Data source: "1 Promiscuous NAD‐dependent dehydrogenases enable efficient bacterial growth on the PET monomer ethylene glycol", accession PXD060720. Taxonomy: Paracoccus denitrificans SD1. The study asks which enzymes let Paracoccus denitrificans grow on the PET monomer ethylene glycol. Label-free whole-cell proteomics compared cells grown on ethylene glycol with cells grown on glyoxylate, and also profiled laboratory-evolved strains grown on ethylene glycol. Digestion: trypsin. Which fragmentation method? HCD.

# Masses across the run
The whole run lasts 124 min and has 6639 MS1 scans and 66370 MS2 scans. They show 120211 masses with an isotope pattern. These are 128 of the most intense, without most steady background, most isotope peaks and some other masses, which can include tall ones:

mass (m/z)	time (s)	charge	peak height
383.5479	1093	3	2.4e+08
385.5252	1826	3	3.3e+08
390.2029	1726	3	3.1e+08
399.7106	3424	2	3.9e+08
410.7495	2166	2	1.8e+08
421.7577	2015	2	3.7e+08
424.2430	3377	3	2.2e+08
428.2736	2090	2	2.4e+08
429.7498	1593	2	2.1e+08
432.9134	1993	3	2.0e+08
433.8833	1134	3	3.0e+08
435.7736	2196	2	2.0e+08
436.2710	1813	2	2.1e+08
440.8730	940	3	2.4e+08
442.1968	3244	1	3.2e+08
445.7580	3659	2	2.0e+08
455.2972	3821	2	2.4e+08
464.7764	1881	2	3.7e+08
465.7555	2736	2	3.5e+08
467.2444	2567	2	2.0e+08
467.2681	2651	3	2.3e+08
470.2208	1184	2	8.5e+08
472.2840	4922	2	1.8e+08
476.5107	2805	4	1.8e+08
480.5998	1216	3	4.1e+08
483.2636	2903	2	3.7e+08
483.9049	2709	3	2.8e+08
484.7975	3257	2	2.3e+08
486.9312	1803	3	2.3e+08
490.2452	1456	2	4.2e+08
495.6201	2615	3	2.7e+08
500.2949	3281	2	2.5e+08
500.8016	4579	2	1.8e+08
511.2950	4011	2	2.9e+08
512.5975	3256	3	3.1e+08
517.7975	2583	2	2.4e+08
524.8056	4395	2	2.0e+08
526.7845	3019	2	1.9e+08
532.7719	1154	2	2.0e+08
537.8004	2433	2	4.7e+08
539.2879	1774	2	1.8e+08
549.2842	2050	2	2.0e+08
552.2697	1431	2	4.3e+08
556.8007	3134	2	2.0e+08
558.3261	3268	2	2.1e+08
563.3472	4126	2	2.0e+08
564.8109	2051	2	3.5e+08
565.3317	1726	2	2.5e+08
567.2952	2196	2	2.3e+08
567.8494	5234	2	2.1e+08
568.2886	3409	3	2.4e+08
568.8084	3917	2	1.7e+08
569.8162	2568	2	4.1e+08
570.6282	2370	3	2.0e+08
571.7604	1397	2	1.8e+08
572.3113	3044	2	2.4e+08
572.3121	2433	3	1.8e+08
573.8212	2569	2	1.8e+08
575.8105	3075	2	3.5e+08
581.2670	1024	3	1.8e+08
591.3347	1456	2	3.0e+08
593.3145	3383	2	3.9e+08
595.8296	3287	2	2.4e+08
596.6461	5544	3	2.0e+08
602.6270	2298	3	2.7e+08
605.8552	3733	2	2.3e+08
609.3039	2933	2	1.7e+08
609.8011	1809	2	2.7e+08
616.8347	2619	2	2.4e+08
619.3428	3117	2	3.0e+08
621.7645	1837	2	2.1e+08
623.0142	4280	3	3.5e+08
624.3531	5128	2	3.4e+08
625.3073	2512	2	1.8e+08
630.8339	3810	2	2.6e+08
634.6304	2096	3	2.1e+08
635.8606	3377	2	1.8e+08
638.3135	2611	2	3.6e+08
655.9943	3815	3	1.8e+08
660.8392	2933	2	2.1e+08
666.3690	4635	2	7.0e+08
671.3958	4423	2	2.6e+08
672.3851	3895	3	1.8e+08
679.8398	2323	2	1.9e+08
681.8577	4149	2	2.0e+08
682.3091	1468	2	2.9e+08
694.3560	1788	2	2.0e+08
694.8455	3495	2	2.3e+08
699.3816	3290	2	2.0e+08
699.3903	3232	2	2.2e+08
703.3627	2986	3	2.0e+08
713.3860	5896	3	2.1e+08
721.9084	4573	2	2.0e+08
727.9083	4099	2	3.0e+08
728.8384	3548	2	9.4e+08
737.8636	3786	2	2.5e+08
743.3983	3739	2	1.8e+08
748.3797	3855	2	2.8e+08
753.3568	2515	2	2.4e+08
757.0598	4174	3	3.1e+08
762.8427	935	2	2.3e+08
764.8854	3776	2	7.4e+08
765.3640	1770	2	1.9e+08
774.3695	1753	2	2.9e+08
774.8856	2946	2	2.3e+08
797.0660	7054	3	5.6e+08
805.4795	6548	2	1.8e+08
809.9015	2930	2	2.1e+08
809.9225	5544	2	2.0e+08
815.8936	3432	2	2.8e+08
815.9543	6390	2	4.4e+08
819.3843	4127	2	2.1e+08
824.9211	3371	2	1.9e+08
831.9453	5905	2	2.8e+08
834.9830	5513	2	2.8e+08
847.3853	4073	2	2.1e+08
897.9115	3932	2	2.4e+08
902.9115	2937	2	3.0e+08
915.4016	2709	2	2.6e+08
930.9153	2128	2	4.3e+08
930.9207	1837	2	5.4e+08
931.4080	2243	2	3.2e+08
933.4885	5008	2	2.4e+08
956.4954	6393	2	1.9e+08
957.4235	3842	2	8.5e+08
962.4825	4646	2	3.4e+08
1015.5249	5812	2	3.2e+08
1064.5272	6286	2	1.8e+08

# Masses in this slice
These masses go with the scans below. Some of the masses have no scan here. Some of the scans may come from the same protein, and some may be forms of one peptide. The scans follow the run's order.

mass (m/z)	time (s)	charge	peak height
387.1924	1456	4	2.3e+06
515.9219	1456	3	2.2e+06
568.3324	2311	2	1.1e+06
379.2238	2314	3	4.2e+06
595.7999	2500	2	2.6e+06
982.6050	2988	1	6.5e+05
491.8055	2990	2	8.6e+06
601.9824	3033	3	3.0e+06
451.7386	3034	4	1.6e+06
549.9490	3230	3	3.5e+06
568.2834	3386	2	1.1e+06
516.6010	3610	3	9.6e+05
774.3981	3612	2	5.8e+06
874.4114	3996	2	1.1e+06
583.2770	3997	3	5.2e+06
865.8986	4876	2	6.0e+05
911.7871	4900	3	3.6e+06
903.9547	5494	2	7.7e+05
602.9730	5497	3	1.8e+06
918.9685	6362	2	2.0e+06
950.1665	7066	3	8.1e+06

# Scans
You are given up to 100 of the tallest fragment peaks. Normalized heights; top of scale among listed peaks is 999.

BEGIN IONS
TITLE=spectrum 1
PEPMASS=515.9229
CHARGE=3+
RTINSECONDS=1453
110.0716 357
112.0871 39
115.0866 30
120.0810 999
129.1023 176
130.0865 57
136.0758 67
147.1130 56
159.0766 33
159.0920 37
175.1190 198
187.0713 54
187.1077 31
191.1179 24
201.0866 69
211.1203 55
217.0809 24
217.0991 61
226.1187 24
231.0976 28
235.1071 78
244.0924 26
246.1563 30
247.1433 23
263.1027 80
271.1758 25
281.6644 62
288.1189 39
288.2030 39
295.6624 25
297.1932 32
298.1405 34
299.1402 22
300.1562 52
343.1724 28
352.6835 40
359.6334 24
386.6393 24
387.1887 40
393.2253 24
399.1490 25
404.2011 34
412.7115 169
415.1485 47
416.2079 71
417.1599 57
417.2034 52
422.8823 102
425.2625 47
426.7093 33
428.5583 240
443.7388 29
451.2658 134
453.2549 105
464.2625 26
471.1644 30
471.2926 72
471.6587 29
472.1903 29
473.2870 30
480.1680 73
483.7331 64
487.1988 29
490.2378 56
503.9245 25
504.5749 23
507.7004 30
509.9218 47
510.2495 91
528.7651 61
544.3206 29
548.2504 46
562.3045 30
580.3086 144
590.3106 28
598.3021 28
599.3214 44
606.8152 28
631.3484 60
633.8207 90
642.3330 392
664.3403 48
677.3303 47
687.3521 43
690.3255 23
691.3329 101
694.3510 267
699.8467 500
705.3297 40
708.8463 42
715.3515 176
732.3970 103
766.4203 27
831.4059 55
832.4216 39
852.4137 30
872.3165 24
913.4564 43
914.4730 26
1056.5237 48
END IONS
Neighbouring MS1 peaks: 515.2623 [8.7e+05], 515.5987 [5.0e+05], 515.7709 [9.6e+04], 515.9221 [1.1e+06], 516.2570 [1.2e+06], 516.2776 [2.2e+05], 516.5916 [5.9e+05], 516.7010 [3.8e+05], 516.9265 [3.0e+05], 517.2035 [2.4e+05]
Plausible peptides: {"FDARPQHNEYLR": 0.99}
Protein: Nitrite/sulfite reductase, hemoprotein beta-component, ferrodoxin domain protein (Pden_0655, A1AZS3)
Fragment assignments: {"175.1190": "y1", "288.2030": "y2", "451.2658": "y3", "580.3086": "y4", "694.3510": "y5", "831.4059": "y6", "416.2079": "y6²⁺", "1056.5237": "y8", "528.7651": "y8²⁺", "606.8152": "y9²⁺", "642.3330": "y10²⁺", "428.5583": "y10³⁺", "699.8467": "y11²⁺", "263.1027": "b2", "490.2378": "b4", "715.3515": "b6", "852.4137": "b7", "426.7093": "b7²⁺", "483.7331": "b8²⁺", "548.2504": "b9²⁺", "271.1758": "y2-NH3", "677.3303": "y5-NH3", "598.3021": "y9-NH3²⁺", "633.8207": "y10-NH3²⁺", "691.3329": "y11-NH3²⁺", "235.1071": "a2", "687.3521": "a6", "509.9218": "p-H2O³⁺", "510.2495": "p-NH3³⁺", "159.0766": "internal DA-CO", "187.0713": "internal DA", "226.1187": "internal PQ", "244.0924": "internal NE", "343.1724": "internal DAR", "453.2549": "internal ARPQ", "110.0716": "imm H", "112.0871": "imm R-NH3", "120.0810": "imm F", "136.0758": "imm Y"}

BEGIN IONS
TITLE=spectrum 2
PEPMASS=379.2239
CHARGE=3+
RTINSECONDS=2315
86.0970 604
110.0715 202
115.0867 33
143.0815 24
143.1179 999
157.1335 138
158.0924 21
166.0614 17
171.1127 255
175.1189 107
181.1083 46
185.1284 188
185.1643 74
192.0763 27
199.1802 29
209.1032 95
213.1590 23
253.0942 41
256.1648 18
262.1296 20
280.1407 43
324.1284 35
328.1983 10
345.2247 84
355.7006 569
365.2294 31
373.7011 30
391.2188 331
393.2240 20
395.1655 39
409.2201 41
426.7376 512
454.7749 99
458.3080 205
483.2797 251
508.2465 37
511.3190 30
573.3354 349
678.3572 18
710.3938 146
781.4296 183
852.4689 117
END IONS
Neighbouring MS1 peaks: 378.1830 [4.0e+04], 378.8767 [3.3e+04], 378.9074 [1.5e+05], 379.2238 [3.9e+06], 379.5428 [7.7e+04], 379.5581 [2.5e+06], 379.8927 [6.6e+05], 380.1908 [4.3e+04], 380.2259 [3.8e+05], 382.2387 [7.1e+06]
Plausible peptides: {"AVIAAHDIGLR": 0.99}
Protein: Nitrite/sulfite reductase, hemoprotein beta-component, ferrodoxin domain protein (Pden_0655, A1AZS3)
Fragment assignments: {"175.1189": "y1", "345.2247": "y3", "458.3080": "y4", "573.3354": "y5", "710.3938": "y6", "355.7006": "y6²⁺", "781.4296": "y7", "391.2188": "y7²⁺", "852.4689": "y8", "426.7376": "y8²⁺", "483.2797": "y9²⁺", "171.1127": "b2", "678.3572": "b7", "158.0924": "y1-NH3", "328.1983": "y3-NH3", "143.1179": "a2", "115.0867": "internal AA-CO", "143.0815": "internal AA", "157.1335": "internal IA-CO", "181.1083": "internal AH-CO", "185.1284": "internal IA", "185.1643": "internal VI-CO", "209.1032": "internal AH", "213.1590": "internal VI", "253.0942": "internal HD", "256.1648": "internal IAA", "280.1407": "internal AAH", "324.1284": "internal AHD", "393.2240": "internal IAAH", "395.1655": "internal AAHD", "86.0970": "imm L/I", "110.0715": "imm H"}

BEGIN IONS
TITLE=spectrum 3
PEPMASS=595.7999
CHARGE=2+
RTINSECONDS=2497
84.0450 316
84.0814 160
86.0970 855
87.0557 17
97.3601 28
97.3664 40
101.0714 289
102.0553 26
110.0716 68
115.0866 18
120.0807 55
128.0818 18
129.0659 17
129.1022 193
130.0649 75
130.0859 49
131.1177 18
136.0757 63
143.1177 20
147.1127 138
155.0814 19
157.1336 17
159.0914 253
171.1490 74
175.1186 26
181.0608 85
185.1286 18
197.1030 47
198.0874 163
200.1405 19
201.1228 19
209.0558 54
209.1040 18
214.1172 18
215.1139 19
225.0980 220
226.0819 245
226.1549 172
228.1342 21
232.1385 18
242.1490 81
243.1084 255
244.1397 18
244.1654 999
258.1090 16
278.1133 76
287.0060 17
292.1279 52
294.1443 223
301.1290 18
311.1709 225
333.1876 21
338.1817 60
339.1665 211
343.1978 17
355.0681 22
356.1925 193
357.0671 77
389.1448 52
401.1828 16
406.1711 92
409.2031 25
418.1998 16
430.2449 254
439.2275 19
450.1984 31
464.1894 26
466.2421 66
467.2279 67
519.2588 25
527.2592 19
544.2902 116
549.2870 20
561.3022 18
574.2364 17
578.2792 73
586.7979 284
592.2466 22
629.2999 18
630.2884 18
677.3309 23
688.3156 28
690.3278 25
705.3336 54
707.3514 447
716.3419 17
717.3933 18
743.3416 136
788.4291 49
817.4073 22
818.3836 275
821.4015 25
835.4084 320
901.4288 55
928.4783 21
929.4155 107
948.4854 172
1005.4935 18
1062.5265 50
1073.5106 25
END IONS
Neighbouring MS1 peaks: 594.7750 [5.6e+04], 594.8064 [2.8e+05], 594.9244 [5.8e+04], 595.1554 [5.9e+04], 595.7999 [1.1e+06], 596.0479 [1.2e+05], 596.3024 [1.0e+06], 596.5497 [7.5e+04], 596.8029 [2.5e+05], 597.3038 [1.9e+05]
Plausible peptides: {"QNIQYNWPK": 0.99}
Protein: Nitrite/sulfite reductase, hemoprotein beta-component, ferrodoxin domain protein (Pden_0655, A1AZS3)
Fragment assignments: {"147.1127": "y1", "244.1654": "y2", "430.2449": "y3", "544.2902": "y4", "707.3514": "y5", "835.4084": "y6", "948.4854": "y7", "1062.5265": "y8", "243.1084": "b2", "356.1925": "b3", "129.1022": "y1-H2O", "130.0859": "y1-NH3", "226.1549": "y2-H2O", "527.2592": "y4-NH3", "690.3278": "y5-NH3", "818.3836": "y6-NH3", "225.0980": "b2-H2O", "226.0819": "b2-NH3", "338.1817": "b3-H2O", "339.1665": "b3-NH3", "466.2421": "b4-H2O", "467.2279": "b4-NH3", "629.2999": "b5-H2O", "630.2884": "b5-NH3", "743.3416": "b6-H2O", "101.0714": "a1", "215.1139": "a2", "586.7979": "p-H2O²⁺", "200.1405": "internal NI-CO", "228.1342": "internal NI", "242.1490": "internal IQ", "278.1133": "internal YN", "292.1279": "internal QY", "301.1290": "internal NW", "406.1711": "internal QYN", "464.1894": "internal YNW", "519.2588": "internal NIQY", "592.2466": "internal QYNW", "84.0450": "imm Q-NH3", "84.0814": "imm K-NH3", "86.0970": "imm L/I", "87.0557": "imm N", "136.0757": "imm Y", "159.0914": "imm W"}

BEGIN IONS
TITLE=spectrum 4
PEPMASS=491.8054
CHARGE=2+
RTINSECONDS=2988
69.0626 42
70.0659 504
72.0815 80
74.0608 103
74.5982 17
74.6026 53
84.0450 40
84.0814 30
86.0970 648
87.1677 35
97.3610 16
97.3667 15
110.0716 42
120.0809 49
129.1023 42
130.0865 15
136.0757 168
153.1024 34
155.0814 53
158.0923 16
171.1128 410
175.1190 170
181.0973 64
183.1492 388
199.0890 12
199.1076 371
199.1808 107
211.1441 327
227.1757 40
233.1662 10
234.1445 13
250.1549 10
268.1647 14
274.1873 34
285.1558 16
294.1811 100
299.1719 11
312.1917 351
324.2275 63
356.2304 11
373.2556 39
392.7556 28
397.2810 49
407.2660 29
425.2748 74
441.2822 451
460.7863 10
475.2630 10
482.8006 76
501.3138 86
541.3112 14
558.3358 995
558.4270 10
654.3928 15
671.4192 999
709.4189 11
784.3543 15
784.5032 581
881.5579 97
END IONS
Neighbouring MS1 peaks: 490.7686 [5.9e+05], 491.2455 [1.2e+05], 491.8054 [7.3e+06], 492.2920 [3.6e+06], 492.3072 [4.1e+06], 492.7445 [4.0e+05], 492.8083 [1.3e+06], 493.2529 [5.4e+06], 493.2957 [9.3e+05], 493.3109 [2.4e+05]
Plausible peptides: {"TPLLGQVVR": 0.99}
Protein: Nitrite/sulfite reductase, hemoprotein beta-component, ferrodoxin domain protein (Pden_0655, A1AZS3)
Fragment assignments: {"175.1190": "y1", "274.1873": "y2", "373.2556": "y3", "501.3138": "y4", "558.3358": "y5", "671.4192": "y6", "784.5032": "y7", "392.7556": "y7²⁺", "881.5579": "y8", "441.2822": "y8²⁺", "199.1076": "b2", "312.1917": "b3", "425.2748": "b4", "709.4189": "b7", "158.0923": "y1-NH3", "356.2304": "y3-NH3", "541.3112": "y5-NH3", "654.3928": "y6-NH3", "181.0973": "b2-H2O", "294.1811": "b3-H2O", "407.2660": "b4-H2O", "74.0608": "a1", "171.1128": "a2", "397.2810": "a4", "482.8006": "p-H2O²⁺", "183.1492": "internal PL-CO", "199.1808": "internal LL-CO", "211.1441": "internal PL", "227.1757": "internal LL", "285.1558": "internal GQV", "299.1719": "internal LGQ", "324.2275": "internal PLL", "70.0659": "imm P", "72.0815": "imm V", "84.0450": "imm Q-NH3", "86.0970": "imm L/I"}

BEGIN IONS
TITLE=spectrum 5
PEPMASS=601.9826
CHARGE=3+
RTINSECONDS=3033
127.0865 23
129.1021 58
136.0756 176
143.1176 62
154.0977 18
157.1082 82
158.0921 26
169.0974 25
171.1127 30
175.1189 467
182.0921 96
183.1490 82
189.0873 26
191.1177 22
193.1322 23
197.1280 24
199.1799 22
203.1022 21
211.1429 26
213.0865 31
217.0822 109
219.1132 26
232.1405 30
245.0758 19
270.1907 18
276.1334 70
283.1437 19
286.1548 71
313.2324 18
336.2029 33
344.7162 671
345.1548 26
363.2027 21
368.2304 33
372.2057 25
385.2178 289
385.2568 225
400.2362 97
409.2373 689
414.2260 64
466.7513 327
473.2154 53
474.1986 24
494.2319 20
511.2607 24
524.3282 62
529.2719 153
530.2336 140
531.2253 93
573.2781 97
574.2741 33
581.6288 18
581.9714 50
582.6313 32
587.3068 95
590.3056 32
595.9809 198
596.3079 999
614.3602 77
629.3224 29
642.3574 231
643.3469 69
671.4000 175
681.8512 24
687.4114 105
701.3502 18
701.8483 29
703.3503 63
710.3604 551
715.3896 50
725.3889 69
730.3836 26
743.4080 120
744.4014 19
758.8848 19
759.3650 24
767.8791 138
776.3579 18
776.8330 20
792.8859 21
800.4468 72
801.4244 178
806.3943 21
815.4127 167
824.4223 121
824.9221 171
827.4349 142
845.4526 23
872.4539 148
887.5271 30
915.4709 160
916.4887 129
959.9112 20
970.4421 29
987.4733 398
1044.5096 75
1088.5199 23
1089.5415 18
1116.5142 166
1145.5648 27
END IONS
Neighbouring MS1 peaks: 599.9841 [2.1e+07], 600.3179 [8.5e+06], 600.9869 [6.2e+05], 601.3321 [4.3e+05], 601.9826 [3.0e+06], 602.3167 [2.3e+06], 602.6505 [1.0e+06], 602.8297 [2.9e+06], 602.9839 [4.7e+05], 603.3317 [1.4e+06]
Plausible peptides: {"RLDGSLTEDEFRPLR": 0.99}
Protein: Nitrite/sulfite reductase, hemoprotein beta-component, ferrodoxin domain protein (Pden_0655, A1AZS3)
Fragment assignments: {"175.1189": "y1", "385.2568": "y3", "193.1322": "y3²⁺", "344.7162": "y5²⁺", "409.2373": "y6²⁺", "466.7513": "y7²⁺", "681.8512": "y11²⁺", "767.8791": "y13²⁺", "824.4223": "y14²⁺", "270.1907": "b2", "385.2178": "b3", "529.2719": "b5", "642.3574": "b6", "743.4080": "b7", "372.2057": "b7²⁺", "872.4539": "b8", "987.4733": "b9", "494.2319": "b9²⁺", "1116.5142": "b10", "758.8848": "b13²⁺", "815.4127": "b14²⁺", "157.1082": "y1-H2O", "158.0921": "y1-NH3", "368.2304": "y3-NH3", "524.3282": "y4-NH3", "671.4000": "y5-NH3", "336.2029": "y5-NH3²⁺", "800.4468": "y6-NH3", "400.2362": "y6-H2O²⁺", "915.4709": "y7-NH3", "1044.5096": "y8-NH3", "1145.5648": "y9-NH3", "573.2781": "y9-NH3²⁺", "629.3224": "y10-H2O²⁺", "701.8483": "y12-NH3²⁺", "759.3650": "y13-NH3²⁺", "127.0865": "b2-NH3²⁺", "511.2607": "b5-H2O", "725.3889": "b7-H2O", "363.2027": "b7-H2O²⁺", "970.4421": "b9-NH3", "701.3502": "b12-H2O²⁺", "614.3602": "a6", "1088.5199": "a10", "595.9809": "p-H2O³⁺", "596.3079": "p-NH3³⁺", "183.1490": "internal PL-CO", "211.1429": "internal PL", "217.0822": "internal ED-CO", "245.0758": "internal ED", "824.9221": "y14²⁺ 13C"}

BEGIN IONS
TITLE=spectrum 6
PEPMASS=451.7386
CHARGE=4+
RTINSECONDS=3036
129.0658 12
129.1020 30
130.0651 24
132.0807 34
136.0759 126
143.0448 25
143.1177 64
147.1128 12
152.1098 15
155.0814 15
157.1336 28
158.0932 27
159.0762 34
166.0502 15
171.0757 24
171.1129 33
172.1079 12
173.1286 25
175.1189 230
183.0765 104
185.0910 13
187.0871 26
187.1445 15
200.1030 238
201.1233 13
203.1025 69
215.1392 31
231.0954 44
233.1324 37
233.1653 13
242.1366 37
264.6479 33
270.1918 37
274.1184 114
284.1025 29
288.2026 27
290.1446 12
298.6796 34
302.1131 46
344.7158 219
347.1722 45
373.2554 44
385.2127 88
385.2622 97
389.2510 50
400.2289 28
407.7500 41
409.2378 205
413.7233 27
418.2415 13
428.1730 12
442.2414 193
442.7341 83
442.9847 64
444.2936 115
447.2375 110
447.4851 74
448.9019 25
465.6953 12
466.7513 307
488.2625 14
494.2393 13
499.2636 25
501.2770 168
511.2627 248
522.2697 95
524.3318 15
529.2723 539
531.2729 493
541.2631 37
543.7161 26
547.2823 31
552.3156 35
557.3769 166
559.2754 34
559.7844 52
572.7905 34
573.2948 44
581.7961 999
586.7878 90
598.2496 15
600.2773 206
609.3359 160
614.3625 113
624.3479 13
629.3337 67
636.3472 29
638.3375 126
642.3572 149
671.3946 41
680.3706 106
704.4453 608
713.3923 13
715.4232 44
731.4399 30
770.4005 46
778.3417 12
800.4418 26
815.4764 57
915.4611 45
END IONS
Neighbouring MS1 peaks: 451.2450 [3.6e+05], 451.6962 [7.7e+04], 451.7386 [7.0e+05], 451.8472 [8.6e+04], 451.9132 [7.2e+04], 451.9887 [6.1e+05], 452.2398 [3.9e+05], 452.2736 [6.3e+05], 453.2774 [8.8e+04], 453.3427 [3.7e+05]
The same neutral mass as scan 5, at another charge and at about the same time. The peaks in common include scan 5's b2, b5, b6, b9²⁺, y1, y5²⁺, y6²⁺ and y7²⁺.
Plausible peptides: {"RLDGSLTEDEFRPLR": 0.99}
Protein: Nitrite/sulfite reductase, hemoprotein beta-component, ferrodoxin domain protein (Pden_0655, A1AZS3)
Fragment assignments: {"175.1189": "y1", "288.2026": "y2", "344.7158": "y5²⁺", "409.2378": "y6²⁺", "466.7513": "y7²⁺", "531.2729": "y8²⁺", "581.7961": "y9²⁺", "638.3375": "y10²⁺", "270.1918": "b2", "442.2414": "b4", "529.2723": "b5", "642.3572": "b6", "494.2393": "b9²⁺", "158.0932": "y1-NH3", "524.3318": "y4-NH3", "671.3946": "y5-NH3", "800.4418": "y6-NH3", "400.2289": "y6-H2O²⁺", "915.4611": "y7-NH3", "522.2697": "y8-H2O²⁺", "572.7905": "y9-H2O²⁺", "629.3337": "y10-H2O²⁺", "511.2627": "b5-H2O", "624.3479": "b6-H2O", "501.2770": "a5", "614.3625": "a6", "447.2375": "p-H2O⁴⁺", "447.4851": "p-NH3⁴⁺", "173.1286": "internal SL-CO", "187.1445": "internal LT-CO", "201.1233": "internal SL", "203.1025": "internal TE-CO", "215.1392": "internal LT", "231.0954": "internal TE", "573.2948": "y9-H2O²⁺ 13C"}

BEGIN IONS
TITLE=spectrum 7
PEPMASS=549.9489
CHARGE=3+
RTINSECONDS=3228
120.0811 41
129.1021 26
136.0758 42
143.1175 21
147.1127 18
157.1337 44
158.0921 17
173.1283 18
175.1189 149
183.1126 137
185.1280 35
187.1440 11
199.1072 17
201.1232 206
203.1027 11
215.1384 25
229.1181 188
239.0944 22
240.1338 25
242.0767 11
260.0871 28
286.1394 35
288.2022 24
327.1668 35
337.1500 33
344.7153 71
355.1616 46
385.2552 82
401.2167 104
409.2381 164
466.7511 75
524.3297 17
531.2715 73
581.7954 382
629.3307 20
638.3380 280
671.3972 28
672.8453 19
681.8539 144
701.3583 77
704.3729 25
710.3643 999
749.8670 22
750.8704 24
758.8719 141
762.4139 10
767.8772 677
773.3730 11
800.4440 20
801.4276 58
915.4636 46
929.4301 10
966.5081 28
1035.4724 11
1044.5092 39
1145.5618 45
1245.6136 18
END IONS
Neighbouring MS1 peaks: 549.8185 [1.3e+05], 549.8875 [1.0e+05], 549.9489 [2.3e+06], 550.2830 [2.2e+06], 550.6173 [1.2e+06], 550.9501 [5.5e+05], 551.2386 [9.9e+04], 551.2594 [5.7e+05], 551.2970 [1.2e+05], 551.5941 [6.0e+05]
Against scan 6, the neutral mass is about 156.10 Da lighter. Shared peaks include scan 6's y1, y2, y5²⁺, y6²⁺, y7²⁺, y8²⁺, y9²⁺ and y10²⁺. Moved by the same mass: that scan's b4 to 286.1394 (b3 here).
Plausible peptides: {"LDGSLTEDEFRPLR": 0.99}
Protein: Nitrite/sulfite reductase, hemoprotein beta-component, ferrodoxin domain protein (Pden_0655, A1AZS3)
Fragment assignments: {"175.1189": "y1", "288.2022": "y2", "385.2552": "y3", "344.7153": "y5²⁺", "409.2381": "y6²⁺", "466.7511": "y7²⁺", "531.2715": "y8²⁺", "581.7954": "y9²⁺", "638.3380": "y10²⁺", "681.8539": "y11²⁺", "710.3643": "y12²⁺", "767.8772": "y13²⁺", "229.1181": "b2", "286.1394": "b3", "158.0921": "y1-NH3", "524.3297": "y4-NH3", "671.3972": "y5-NH3", "800.4440": "y6-NH3", "915.4636": "y7-NH3", "1044.5092": "y8-NH3", "1145.5618": "y9-NH3", "629.3307": "y10-H2O²⁺", "672.8453": "y11-H2O²⁺", "701.3583": "y12-H2O²⁺", "758.8719": "y13-H2O²⁺", "355.1616": "b4-H2O", "201.1232": "a2", "187.1440": "internal LT-CO", "215.1384": "internal LT", "242.0767": "internal DGS-H2O", "260.0871": "internal DGS", "120.0811": "imm F"}

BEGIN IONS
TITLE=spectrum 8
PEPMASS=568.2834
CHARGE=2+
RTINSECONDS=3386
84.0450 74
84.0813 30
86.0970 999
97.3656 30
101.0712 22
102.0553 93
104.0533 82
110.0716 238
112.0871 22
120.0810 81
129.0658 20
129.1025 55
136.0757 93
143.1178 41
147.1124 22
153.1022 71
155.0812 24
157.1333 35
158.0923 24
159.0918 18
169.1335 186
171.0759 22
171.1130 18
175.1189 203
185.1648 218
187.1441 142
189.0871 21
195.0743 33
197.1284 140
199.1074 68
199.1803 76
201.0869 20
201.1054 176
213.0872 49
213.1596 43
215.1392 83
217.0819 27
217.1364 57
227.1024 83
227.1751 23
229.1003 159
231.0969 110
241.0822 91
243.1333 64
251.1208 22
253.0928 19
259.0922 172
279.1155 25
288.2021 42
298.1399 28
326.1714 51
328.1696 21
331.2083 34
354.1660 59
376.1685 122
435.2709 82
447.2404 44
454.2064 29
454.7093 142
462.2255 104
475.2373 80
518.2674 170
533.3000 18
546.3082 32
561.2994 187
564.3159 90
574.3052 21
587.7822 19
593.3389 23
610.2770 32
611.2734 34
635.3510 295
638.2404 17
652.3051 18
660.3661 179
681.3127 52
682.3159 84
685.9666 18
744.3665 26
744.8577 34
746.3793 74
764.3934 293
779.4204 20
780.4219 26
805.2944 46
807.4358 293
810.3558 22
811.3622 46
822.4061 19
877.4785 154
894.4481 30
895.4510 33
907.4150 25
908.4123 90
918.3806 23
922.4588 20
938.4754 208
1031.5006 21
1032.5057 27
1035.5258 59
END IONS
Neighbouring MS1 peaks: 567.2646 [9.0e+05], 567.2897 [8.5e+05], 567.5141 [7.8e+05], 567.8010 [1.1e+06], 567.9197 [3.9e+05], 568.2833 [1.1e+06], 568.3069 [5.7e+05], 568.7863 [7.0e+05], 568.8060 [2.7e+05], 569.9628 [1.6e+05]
Plausible peptides: {"EEIEAEFLR": 0.99}
Protein: Nitrite/sulfite reductase, hemoprotein beta-component, ferrodoxin domain protein (Pden_0655, A1AZS3)
Fragment assignments: {"175.1189": "y1", "288.2021": "y2", "435.2709": "y3", "564.3159": "y4", "635.3510": "y5", "764.3934": "y6", "877.4785": "y7", "259.0922": "b2", "158.0923": "y1-NH3", "546.3082": "y4-H2O", "746.3793": "y6-H2O", "241.0822": "b2-H2O", "354.1660": "b3-H2O", "102.0553": "a1", "231.0969": "a2", "84.0450": "imm E-H2O", "86.0970": "imm L/I", "112.0871": "imm R-NH3", "120.0810": "imm F"}

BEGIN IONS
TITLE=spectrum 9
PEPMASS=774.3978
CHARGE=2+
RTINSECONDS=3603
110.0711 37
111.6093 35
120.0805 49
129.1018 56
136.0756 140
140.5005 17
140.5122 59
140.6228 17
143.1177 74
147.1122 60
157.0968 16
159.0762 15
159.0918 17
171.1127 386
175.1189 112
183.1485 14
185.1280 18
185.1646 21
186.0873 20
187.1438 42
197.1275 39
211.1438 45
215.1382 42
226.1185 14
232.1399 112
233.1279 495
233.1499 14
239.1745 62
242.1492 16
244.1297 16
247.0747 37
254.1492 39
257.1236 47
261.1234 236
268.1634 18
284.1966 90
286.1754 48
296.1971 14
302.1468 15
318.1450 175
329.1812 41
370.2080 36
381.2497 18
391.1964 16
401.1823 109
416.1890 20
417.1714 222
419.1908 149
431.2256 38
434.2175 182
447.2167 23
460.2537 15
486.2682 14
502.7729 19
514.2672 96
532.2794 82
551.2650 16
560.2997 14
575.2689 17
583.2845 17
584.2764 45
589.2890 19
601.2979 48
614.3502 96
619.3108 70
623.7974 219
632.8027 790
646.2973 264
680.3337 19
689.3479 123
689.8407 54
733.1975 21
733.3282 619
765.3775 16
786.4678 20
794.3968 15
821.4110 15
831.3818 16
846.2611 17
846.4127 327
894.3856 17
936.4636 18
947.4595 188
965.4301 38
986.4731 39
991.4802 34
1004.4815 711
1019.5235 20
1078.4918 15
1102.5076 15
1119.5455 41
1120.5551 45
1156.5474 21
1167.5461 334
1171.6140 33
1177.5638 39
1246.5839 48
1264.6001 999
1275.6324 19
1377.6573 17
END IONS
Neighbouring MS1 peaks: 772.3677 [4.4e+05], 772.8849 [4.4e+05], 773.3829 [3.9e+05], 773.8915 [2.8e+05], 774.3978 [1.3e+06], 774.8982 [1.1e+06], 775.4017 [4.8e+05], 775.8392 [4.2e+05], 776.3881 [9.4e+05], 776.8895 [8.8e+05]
Plausible peptides: {"VAIPYGTISPDQMR": 0.99}
Protein: Nitrite/sulfite reductase, hemoprotein beta-component, ferrodoxin domain protein (Pden_0655, A1AZS3)
Fragment assignments: {"175.1189": "y1", "434.2175": "y3", "646.2973": "y5", "733.3282": "y6", "846.4127": "y7", "947.4595": "y8", "1004.4815": "y9", "1167.5461": "y10", "584.2764": "y10²⁺", "1264.6001": "y11", "632.8027": "y11²⁺", "689.3479": "y12²⁺", "171.1127": "b2", "284.1966": "b3", "381.2497": "b4", "986.4731": "y9-H2O", "575.2689": "y10-H2O²⁺", "1246.5839": "y11-H2O", "623.7974": "y11-H2O²⁺", "680.3337": "y12-H2O²⁺", "143.1177": "a2", "159.0762": "internal GT", "183.1485": "internal IP-CO", "185.1280": "internal AI", "187.1438": "internal TI-CO", "197.1275": "internal TI-H2O", "211.1438": "internal IP", "215.1382": "internal TI", "233.1279": "internal PY-CO", "261.1234": "internal PY", "318.1450": "internal PYG", "419.1908": "internal PYGT", "431.2256": "internal IPYG", "532.2794": "internal PYGTI", "619.3108": "internal PYGTIS", "136.0756": "imm Y"}

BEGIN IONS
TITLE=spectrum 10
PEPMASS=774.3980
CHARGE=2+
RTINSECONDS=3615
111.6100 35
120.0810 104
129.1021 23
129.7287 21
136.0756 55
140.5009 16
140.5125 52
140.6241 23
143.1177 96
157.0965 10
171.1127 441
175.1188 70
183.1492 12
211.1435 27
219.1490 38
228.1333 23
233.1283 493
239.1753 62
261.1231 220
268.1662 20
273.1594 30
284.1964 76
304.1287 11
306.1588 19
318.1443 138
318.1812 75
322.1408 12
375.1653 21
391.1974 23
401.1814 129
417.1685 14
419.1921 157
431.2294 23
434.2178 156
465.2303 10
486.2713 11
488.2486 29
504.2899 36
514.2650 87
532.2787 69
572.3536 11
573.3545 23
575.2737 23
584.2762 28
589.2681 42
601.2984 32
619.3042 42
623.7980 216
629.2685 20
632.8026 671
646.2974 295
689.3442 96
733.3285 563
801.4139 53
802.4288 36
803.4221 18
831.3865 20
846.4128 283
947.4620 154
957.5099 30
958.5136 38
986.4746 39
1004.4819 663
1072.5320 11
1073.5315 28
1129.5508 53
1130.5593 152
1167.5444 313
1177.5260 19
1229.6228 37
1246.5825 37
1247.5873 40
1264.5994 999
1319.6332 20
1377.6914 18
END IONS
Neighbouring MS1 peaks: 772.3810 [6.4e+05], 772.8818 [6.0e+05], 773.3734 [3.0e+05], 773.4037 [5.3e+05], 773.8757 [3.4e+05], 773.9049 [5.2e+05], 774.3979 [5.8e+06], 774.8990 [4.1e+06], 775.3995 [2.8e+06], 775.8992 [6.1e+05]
The same precursor as scan 9 and at about the same time. Shared peaks include that scan's y7, y8, y9, y10, y10²⁺, y11, y11²⁺ and y12²⁺.
Plausible peptides: {"VAIPYGTISPDQMR": 0.99}
Protein: Nitrite/sulfite reductase, hemoprotein beta-component, ferrodoxin domain protein (Pden_0655, A1AZS3)
Fragment assignments: {"175.1188": "y1", "306.1588": "y2", "434.2178": "y3", "646.2974": "y5", "733.3285": "y6", "846.4128": "y7", "947.4620": "y8", "1004.4819": "y9", "1167.5444": "y10", "584.2762": "y10²⁺", "1264.5994": "y11", "632.8026": "y11²⁺", "1377.6914": "y12", "689.3442": "y12²⁺", "171.1127": "b2", "284.1964": "b3", "629.2685": "y5-NH3", "465.2303": "y8-H2O²⁺", "986.4746": "y9-H2O", "575.2737": "y10-H2O²⁺", "1246.5825": "y11-H2O", "623.7980": "y11-H2O²⁺", "143.1177": "a2", "183.1492": "internal IP-CO", "211.1435": "internal IP", "233.1283": "internal PY-CO", "261.1231": "internal PY", "304.1287": "internal YGT-H2O", "318.1443": "internal PYG", "322.1408": "internal YGT", "419.1921": "internal PYGT", "431.2294": "internal IPYG", "532.2787": "internal PYGTI", "619.3042": "internal PYGTIS", "136.0756": "imm Y", "1247.5873": "y11-H2O 13C"}

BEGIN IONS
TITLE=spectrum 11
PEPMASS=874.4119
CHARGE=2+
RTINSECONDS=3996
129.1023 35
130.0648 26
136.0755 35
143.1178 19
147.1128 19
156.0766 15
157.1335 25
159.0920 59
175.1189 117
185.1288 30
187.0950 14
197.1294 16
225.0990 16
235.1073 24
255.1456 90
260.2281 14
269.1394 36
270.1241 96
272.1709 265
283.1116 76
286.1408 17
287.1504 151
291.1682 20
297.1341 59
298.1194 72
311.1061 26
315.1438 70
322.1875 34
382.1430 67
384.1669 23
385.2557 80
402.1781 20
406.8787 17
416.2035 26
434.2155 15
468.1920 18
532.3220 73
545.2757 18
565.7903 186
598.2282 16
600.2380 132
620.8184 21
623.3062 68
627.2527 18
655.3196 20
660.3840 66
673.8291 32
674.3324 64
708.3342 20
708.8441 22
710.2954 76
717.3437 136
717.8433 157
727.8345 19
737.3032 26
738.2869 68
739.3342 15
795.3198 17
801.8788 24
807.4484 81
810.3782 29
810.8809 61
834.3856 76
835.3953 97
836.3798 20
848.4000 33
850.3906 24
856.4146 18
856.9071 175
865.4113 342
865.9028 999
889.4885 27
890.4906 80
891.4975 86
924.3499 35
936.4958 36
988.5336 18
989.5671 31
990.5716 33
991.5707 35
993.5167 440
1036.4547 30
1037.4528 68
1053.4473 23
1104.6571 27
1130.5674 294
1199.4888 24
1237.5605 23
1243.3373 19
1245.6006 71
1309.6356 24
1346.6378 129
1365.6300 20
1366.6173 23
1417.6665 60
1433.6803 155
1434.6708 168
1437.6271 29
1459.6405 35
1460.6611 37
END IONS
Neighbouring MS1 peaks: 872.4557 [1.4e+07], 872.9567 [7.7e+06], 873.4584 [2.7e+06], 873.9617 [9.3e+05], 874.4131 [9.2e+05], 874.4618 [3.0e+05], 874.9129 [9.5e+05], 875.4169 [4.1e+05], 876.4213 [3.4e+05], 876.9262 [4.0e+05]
Plausible peptides: {"QWSTDHGEFQFLPR": 0.99}
Protein: Nitrite/sulfite reductase, hemoprotein beta-component, ferrodoxin domain protein (Pden_0655, A1AZS3)
Fragment assignments: {"175.1189": "y1", "272.1709": "y2", "385.2557": "y3", "532.3220": "y4", "660.3840": "y5", "807.4484": "y6", "936.4958": "y7", "993.5167": "y8", "1130.5674": "y9", "565.7903": "y9²⁺", "1245.6006": "y10", "623.3062": "y10²⁺", "1346.6378": "y11", "673.8291": "y11²⁺", "1433.6803": "y12", "717.3437": "y12²⁺", "810.3782": "y13²⁺", "315.1438": "b2", "402.1781": "b3", "255.1456": "y2-NH3", "708.3342": "y12-H2O²⁺", "801.8788": "y13-NH3²⁺", "297.1341": "b2-H2O", "298.1194": "b2-NH3", "384.1669": "b3-H2O", "600.2380": "b5-H2O", "737.3032": "b6-H2O", "738.2869": "b6-NH3", "924.3499": "b8-NH3", "1199.4888": "b10-NH3", "1459.6405": "b12-NH3", "287.1504": "a2", "865.4113": "p-H2O²⁺", "865.9028": "p-NH3²⁺", "159.0920": "imm W", "717.8433": "y12²⁺ 13C"}

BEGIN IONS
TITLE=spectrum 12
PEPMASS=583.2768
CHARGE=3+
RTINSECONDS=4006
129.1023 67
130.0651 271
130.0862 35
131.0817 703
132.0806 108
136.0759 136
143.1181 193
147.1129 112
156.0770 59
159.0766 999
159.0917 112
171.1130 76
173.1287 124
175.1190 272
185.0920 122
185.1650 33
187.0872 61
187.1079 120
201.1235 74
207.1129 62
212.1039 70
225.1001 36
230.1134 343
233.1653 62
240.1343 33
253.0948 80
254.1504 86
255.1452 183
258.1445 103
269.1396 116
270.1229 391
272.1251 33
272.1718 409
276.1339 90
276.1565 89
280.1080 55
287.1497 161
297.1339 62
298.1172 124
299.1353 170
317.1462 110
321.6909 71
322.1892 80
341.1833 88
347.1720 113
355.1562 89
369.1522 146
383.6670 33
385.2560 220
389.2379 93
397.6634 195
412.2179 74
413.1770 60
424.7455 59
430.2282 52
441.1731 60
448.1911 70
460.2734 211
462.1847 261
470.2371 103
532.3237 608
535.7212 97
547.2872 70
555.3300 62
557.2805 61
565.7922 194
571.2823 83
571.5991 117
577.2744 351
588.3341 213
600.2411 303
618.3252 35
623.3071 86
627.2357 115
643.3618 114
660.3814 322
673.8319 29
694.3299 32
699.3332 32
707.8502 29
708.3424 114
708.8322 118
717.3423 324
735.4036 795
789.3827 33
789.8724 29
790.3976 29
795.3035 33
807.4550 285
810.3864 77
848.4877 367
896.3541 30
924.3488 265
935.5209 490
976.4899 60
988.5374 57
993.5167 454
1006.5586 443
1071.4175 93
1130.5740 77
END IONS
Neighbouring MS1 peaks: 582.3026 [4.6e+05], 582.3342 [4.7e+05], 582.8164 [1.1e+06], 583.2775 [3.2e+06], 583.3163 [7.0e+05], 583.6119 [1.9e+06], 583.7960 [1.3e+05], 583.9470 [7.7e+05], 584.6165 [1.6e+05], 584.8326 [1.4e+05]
The same neutral mass as scan 11, at another charge and at about the same time. Recurring here: that scan's y6, y8, y9, y9²⁺, y10²⁺, y11²⁺, y12²⁺ and y13²⁺.
Plausible peptides: {"QWSTDHGEFQFLPR": 0.99}
Protein: Nitrite/sulfite reductase, hemoprotein beta-component, ferrodoxin domain protein (Pden_0655, A1AZS3)
Fragment assignments: {"175.1190": "y1", "272.1718": "y2", "385.2560": "y3", "532.3237": "y4", "660.3814": "y5", "807.4550": "y6", "993.5167": "y8", "1130.5740": "y9", "565.7922": "y9²⁺", "623.3071": "y10²⁺", "673.8319": "y11²⁺", "717.3423": "y12²⁺", "810.3864": "y13²⁺", "255.1452": "y2-NH3", "643.3618": "y5-NH3", "976.4899": "y8-NH3", "557.2805": "y9-NH3²⁺", "708.3424": "y12-H2O²⁺", "708.8322": "y12-NH3²⁺", "297.1339": "b2-H2O", "298.1172": "b2-NH3", "600.2411": "b5-H2O", "369.1522": "b6-H2O²⁺", "795.3035": "b7-NH3", "397.6634": "b7-H2O²⁺", "924.3488": "b8-NH3", "462.1847": "b8-H2O²⁺", "1071.4175": "b9-NH3", "535.7212": "b9-H2O²⁺", "287.1497": "a2", "577.2744": "p-H2O³⁺", "441.1731": "internal STDH", "159.0917": "imm W"}
Likely also present: SAASLFQAIEK/2 at m/z 582.82, with y1 147.1129, b2 159.0766, b3 230.1134, y2 276.1565, b4 317.1462, y3 389.2379, b5 430.2282, y4 460.2734, y5 588.3341, y6 735.4036, y7 848.4877, y8 935.5209, y9 1006.5586

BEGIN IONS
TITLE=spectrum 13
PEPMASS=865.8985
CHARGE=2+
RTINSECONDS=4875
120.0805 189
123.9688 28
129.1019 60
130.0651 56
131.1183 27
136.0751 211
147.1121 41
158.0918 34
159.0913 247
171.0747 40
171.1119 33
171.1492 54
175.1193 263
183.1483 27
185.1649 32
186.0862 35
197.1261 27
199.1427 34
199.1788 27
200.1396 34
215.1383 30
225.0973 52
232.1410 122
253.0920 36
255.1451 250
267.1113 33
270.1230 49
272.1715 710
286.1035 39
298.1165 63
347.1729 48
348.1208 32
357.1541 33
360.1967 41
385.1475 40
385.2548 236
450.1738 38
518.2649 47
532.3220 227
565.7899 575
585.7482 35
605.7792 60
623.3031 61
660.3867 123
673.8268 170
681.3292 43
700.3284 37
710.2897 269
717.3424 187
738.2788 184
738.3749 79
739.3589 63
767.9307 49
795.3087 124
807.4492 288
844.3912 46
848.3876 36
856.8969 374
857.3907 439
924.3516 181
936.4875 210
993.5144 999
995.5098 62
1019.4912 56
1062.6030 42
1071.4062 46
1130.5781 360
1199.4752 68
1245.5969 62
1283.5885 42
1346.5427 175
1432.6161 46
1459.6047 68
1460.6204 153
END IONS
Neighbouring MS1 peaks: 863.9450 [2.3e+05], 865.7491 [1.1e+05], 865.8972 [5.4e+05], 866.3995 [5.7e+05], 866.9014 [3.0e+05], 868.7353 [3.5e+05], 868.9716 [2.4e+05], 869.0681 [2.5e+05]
Compared with scan 12, this peptide measures about 17.03 Da lighter. Shared peaks include scan 12's y5, y6, y8, y9, y9²⁺, y10²⁺, y11²⁺ and y12²⁺.
Plausible peptides: {"[Gln->pyro-Glu]-QWSTDHGEFQFLPR": 0.99}
Protein: Nitrite/sulfite reductase, hemoprotein beta-component, ferrodoxin domain protein (Pden_0655, A1AZS3)
Fragment assignments: {"175.1193": "y1", "272.1715": "y2", "385.2548": "y3", "532.3220": "y4", "660.3867": "y5", "807.4492": "y6", "936.4875": "y7", "993.5144": "y8", "1130.5781": "y9", "565.7899": "y9²⁺", "1245.5969": "y10", "623.3031": "y10²⁺", "673.8268": "y11²⁺", "717.3424": "y12²⁺", "298.1165": "b2", "385.1475": "b3", "738.2788": "b6", "795.3087": "b7", "924.3516": "b8", "1071.4062": "b9", "1199.4752": "b10", "1346.5427": "b11", "1459.6047": "b12", "158.0918": "y1-NH3", "255.1451": "y2-NH3", "270.1230": "a2", "357.1541": "a3", "710.2897": "a6", "856.8969": "p-H2O²⁺", "857.3907": "p-NH3²⁺", "225.0973": "internal DH-CO", "253.0920": "internal DH", "120.0805": "imm F", "159.0913": "imm W"}

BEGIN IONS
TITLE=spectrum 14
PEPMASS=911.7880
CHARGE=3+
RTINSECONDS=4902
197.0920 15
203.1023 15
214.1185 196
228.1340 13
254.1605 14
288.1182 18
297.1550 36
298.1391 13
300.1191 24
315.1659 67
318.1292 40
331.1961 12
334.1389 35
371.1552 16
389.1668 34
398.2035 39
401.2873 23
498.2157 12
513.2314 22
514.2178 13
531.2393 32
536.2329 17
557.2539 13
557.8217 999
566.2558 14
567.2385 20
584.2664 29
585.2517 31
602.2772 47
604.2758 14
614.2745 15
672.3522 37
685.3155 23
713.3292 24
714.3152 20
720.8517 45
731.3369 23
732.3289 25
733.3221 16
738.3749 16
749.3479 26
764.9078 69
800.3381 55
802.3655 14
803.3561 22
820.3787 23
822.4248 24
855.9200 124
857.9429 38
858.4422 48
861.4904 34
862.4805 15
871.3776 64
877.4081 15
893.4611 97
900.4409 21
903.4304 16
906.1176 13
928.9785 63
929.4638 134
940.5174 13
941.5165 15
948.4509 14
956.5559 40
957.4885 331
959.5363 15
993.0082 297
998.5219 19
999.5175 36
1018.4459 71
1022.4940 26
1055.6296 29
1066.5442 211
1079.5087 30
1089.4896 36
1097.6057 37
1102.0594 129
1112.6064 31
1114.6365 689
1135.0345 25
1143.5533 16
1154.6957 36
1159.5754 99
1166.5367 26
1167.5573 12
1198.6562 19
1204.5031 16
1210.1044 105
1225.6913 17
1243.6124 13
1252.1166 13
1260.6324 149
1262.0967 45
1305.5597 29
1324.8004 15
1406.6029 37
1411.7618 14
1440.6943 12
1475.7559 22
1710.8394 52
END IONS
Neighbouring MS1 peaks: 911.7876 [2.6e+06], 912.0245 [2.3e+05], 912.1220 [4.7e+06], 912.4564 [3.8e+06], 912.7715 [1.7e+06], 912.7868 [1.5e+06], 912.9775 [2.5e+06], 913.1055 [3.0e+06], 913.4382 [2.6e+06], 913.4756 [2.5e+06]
Plausible peptides: {"NVTTDAFAGAAADEVADPRPYAELLR": 0.99}
Protein: Nitrite/sulfite reductase, hemoprotein beta-component, ferrodoxin domain protein (Pden_0655, A1AZS3)
Fragment assignments: {"401.2873": "y3", "861.4904": "y7", "1114.6365": "y9", "557.8217": "y9²⁺", "764.9078": "y13²⁺", "822.4248": "y14²⁺", "857.9429": "y15²⁺", "893.4611": "y16²⁺", "928.9785": "y17²⁺", "957.4885": "y18²⁺", "993.0082": "y19²⁺", "1066.5442": "y20²⁺", "1102.0594": "y21²⁺", "1159.5754": "y22²⁺", "1210.1044": "y23²⁺", "1260.6324": "y24²⁺", "214.1185": "b2", "315.1659": "b3", "531.2393": "b5", "602.2772": "b6", "749.3479": "b7", "820.3787": "b8", "877.4081": "b9", "948.4509": "b10", "1097.6057": "y9-NH3", "1252.1166": "y24-NH3²⁺", "197.0920": "b2-NH3", "297.1550": "b3-H2O", "298.1391": "b3-NH3", "398.2035": "b4-H2O", "513.2314": "b5-H2O", "514.2178": "b5-NH3", "584.2664": "b6-H2O", "585.2517": "b6-NH3", "731.3369": "b7-H2O", "802.3655": "b8-H2O", "803.3561": "b8-NH3", "906.1176": "p-NH3³⁺", "203.1023": "internal TT", "254.1605": "internal PR", "288.1182": "internal TDA", "300.1191": "internal TTD-H2O", "318.1292": "internal TTD", "334.1389": "internal DAF", "389.1668": "internal TTDA", "858.4422": "y15²⁺ 13C"}

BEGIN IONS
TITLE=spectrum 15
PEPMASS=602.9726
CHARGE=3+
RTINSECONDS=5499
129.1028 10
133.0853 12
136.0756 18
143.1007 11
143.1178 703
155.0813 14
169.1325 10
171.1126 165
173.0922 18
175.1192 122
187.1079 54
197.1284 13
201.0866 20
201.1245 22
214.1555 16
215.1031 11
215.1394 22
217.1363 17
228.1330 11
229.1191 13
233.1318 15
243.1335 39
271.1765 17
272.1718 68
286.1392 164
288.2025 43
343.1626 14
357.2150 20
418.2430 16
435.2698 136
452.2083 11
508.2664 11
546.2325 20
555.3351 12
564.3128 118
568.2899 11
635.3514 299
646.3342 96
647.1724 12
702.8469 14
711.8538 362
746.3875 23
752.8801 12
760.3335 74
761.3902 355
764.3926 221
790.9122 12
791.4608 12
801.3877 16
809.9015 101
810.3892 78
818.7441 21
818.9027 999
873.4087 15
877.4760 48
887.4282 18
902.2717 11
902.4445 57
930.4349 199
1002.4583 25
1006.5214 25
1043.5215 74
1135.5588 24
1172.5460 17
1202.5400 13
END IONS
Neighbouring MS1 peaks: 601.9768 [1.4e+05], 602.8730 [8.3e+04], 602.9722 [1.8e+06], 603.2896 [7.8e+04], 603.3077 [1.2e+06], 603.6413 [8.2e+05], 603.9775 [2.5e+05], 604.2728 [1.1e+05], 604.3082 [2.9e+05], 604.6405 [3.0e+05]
Compared with scan 8, the neutral mass is about 671.34 Da heavier. The peaks in common include scan 8's y1, y2, y3, y4, y5, y6 and y7. Moved by the same mass: scan 8's b2 to 930.4349 (b8 here).
Plausible peptides: {"GLDVMREEIEAEFLR": 0.99}
Protein: Nitrite/sulfite reductase, hemoprotein beta-component, ferrodoxin domain protein (Pden_0655, A1AZS3)
Fragment assignments: {"175.1192": "y1", "288.2025": "y2", "435.2698": "y3", "564.3128": "y4", "635.3514": "y5", "764.3926": "y6", "877.4760": "y7", "1006.5214": "y8", "1135.5588": "y9", "568.2899": "y9²⁺", "646.3342": "y10²⁺", "711.8538": "y11²⁺", "761.3902": "y12²⁺", "818.9027": "y13²⁺", "171.1126": "b2", "286.1392": "b3", "801.3877": "b7", "930.4349": "b8", "1043.5215": "b9", "271.1765": "y2-NH3", "418.2430": "y3-NH3", "746.3875": "y6-H2O", "702.8469": "y11-H2O²⁺", "752.8801": "y12-NH3²⁺", "809.9015": "y13-H2O²⁺", "810.3892": "y13-NH3²⁺", "143.1178": "a2", "902.4445": "a8", "173.0922": "internal EA-CO", "187.1079": "internal DV-CO", "201.0866": "internal EA", "201.1245": "internal LD-CO", "215.1031": "internal DV", "215.1394": "internal EI-CO", "229.1191": "internal LD", "243.1335": "internal EI", "546.2325": "internal MREE"}

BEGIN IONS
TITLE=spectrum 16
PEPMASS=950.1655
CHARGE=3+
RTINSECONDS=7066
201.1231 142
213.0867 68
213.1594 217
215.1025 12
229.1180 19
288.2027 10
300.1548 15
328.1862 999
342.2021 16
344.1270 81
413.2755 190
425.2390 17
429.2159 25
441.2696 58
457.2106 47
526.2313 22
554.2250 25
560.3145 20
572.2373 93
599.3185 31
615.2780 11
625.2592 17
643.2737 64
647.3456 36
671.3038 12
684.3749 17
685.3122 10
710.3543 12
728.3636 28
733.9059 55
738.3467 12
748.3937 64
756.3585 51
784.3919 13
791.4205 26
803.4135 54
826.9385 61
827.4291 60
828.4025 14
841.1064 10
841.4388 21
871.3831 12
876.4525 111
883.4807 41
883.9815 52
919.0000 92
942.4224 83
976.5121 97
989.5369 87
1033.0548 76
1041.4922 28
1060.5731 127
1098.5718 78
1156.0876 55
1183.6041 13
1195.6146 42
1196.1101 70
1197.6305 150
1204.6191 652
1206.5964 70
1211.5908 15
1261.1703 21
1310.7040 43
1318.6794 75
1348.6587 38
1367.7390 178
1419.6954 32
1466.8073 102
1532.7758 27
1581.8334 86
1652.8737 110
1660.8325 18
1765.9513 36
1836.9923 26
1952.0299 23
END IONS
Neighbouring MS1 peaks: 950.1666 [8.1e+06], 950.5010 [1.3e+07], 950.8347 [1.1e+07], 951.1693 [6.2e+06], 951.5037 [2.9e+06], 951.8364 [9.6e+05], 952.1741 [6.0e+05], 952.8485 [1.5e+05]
Plausible peptides: {"LVDIPDMLDALADVGLHAIQTSGNTIR": 0.99}
Protein: Nitrite/sulfite reductase, hemoprotein beta-component, ferrodoxin domain protein (Pden_0655, A1AZS3)
Fragment assignments: {"288.2027": "y2", "560.3145": "y5", "647.3456": "y6", "748.3937": "y7", "876.4525": "y8", "989.5369": "y9", "1060.5731": "y10", "1197.6305": "y11", "599.3185": "y11²⁺", "1367.7390": "y13", "684.3749": "y13²⁺", "1466.8073": "y14", "733.9059": "y14²⁺", "1581.8334": "y15", "791.4205": "y15²⁺", "1652.8737": "y16", "826.9385": "y16²⁺", "1765.9513": "y17", "883.4807": "y17²⁺", "1836.9923": "y18", "919.0000": "y18²⁺", "1952.0299": "y19", "976.5121": "y19²⁺", "1033.0548": "y20²⁺", "1098.5718": "y21²⁺", "1156.0876": "y22²⁺", "1204.6191": "y23²⁺", "841.1064": "y24³⁺", "1318.6794": "y25²⁺", "213.1594": "b2", "328.1862": "b3", "441.2696": "b4", "784.3919": "b7", "1195.6146": "y23-H2O²⁺", "1196.1101": "y23-NH3²⁺", "413.2755": "a4", "201.1231": "internal DI-CO", "213.0867": "internal PD", "215.1025": "internal VD", "229.1180": "internal DI", "300.1548": "internal LDA", "344.1270": "internal PDM", "425.2390": "internal VDIP", "457.2106": "internal IPDM", "572.2373": "internal PDMLD", "643.2737": "internal PDMLDA", "841.4388": "y24³⁺ 13C", "883.9815": "y17²⁺ 13C"}

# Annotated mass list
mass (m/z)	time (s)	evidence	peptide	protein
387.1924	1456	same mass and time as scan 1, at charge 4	FDARPQHNEYLR	Nitrite/sulfite reductase, hemoprotein beta-component, ferrodoxin domain protein (A1AZS3)
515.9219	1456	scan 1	FDARPQHNEYLR	Nitrite/sulfite reductase, hemoprotein beta-component, ferrodoxin domain protein (A1AZS3)
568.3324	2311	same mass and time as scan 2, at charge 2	AVIAAHDIGLR	Nitrite/sulfite reductase, hemoprotein beta-component, ferrodoxin domain protein (A1AZS3)
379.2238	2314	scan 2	AVIAAHDIGLR	Nitrite/sulfite reductase, hemoprotein beta-component, ferrodoxin domain protein (A1AZS3)
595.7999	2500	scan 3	QNIQYNWPK	Nitrite/sulfite reductase, hemoprotein beta-component, ferrodoxin domain protein (A1AZS3)
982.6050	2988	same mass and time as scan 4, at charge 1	TPLLGQVVR	Nitrite/sulfite reductase, hemoprotein beta-component, ferrodoxin domain protein (A1AZS3)
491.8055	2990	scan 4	TPLLGQVVR	Nitrite/sulfite reductase, hemoprotein beta-component, ferrodoxin domain protein (A1AZS3)
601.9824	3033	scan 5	RLDGSLTEDEFRPLR	Nitrite/sulfite reductase, hemoprotein beta-component, ferrodoxin domain protein (A1AZS3)
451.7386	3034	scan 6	RLDGSLTEDEFRPLR	Nitrite/sulfite reductase, hemoprotein beta-component, ferrodoxin domain protein (A1AZS3)
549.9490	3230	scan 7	LDGSLTEDEFRPLR	Nitrite/sulfite reductase, hemoprotein beta-component, ferrodoxin domain protein (A1AZS3)
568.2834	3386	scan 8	EEIEAEFLR	Nitrite/sulfite reductase, hemoprotein beta-component, ferrodoxin domain protein (A1AZS3)
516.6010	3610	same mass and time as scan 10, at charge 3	VAIPYGTISPDQMR	Nitrite/sulfite reductase, hemoprotein beta-component, ferrodoxin domain protein (A1AZS3)
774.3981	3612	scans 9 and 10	VAIPYGTISPDQMR	Nitrite/sulfite reductase, hemoprotein beta-component, ferrodoxin domain protein (A1AZS3)
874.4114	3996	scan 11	QWSTDHGEFQFLPR	Nitrite/sulfite reductase, hemoprotein beta-component, ferrodoxin domain protein (A1AZS3)
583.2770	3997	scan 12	QWSTDHGEFQFLPR	Nitrite/sulfite reductase, hemoprotein beta-component, ferrodoxin domain protein (A1AZS3)
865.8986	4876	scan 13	[Gln->pyro-Glu]-QWSTDHGEFQFLPR	Nitrite/sulfite reductase, hemoprotein beta-component, ferrodoxin domain protein (A1AZS3)
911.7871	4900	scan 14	NVTTDAFAGAAADEVADPRPYAELLR	Nitrite/sulfite reductase, hemoprotein beta-component, ferrodoxin domain protein (A1AZS3)
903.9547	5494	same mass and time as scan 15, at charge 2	GLDVMREEIEAEFLR	Nitrite/sulfite reductase, hemoprotein beta-component, ferrodoxin domain protein (A1AZS3)
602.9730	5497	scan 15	GLDVMREEIEAEFLR	Nitrite/sulfite reductase, hemoprotein beta-component, ferrodoxin domain protein (A1AZS3)
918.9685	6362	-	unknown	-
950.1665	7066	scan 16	LVDIPDMLDALADVGLHAIQTSGNTIR	Nitrite/sulfite reductase, hemoprotein beta-component, ferrodoxin domain protein (A1AZS3)

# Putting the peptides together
- Scans 1, 2, 3, 4, 5, 6, 7, 8, 9, 10, 11, 12, 13, 14, 15 and 16: 12 peptides of Nitrite/sulfite reductase, hemoprotein beta-component, ferrodoxin domain protein (Pden_0655, A1AZS3). These scans cover residues 2-13, 26-40, 56-69, 89-164, 178-188, 210-218 and 259-273 of its 551 residues.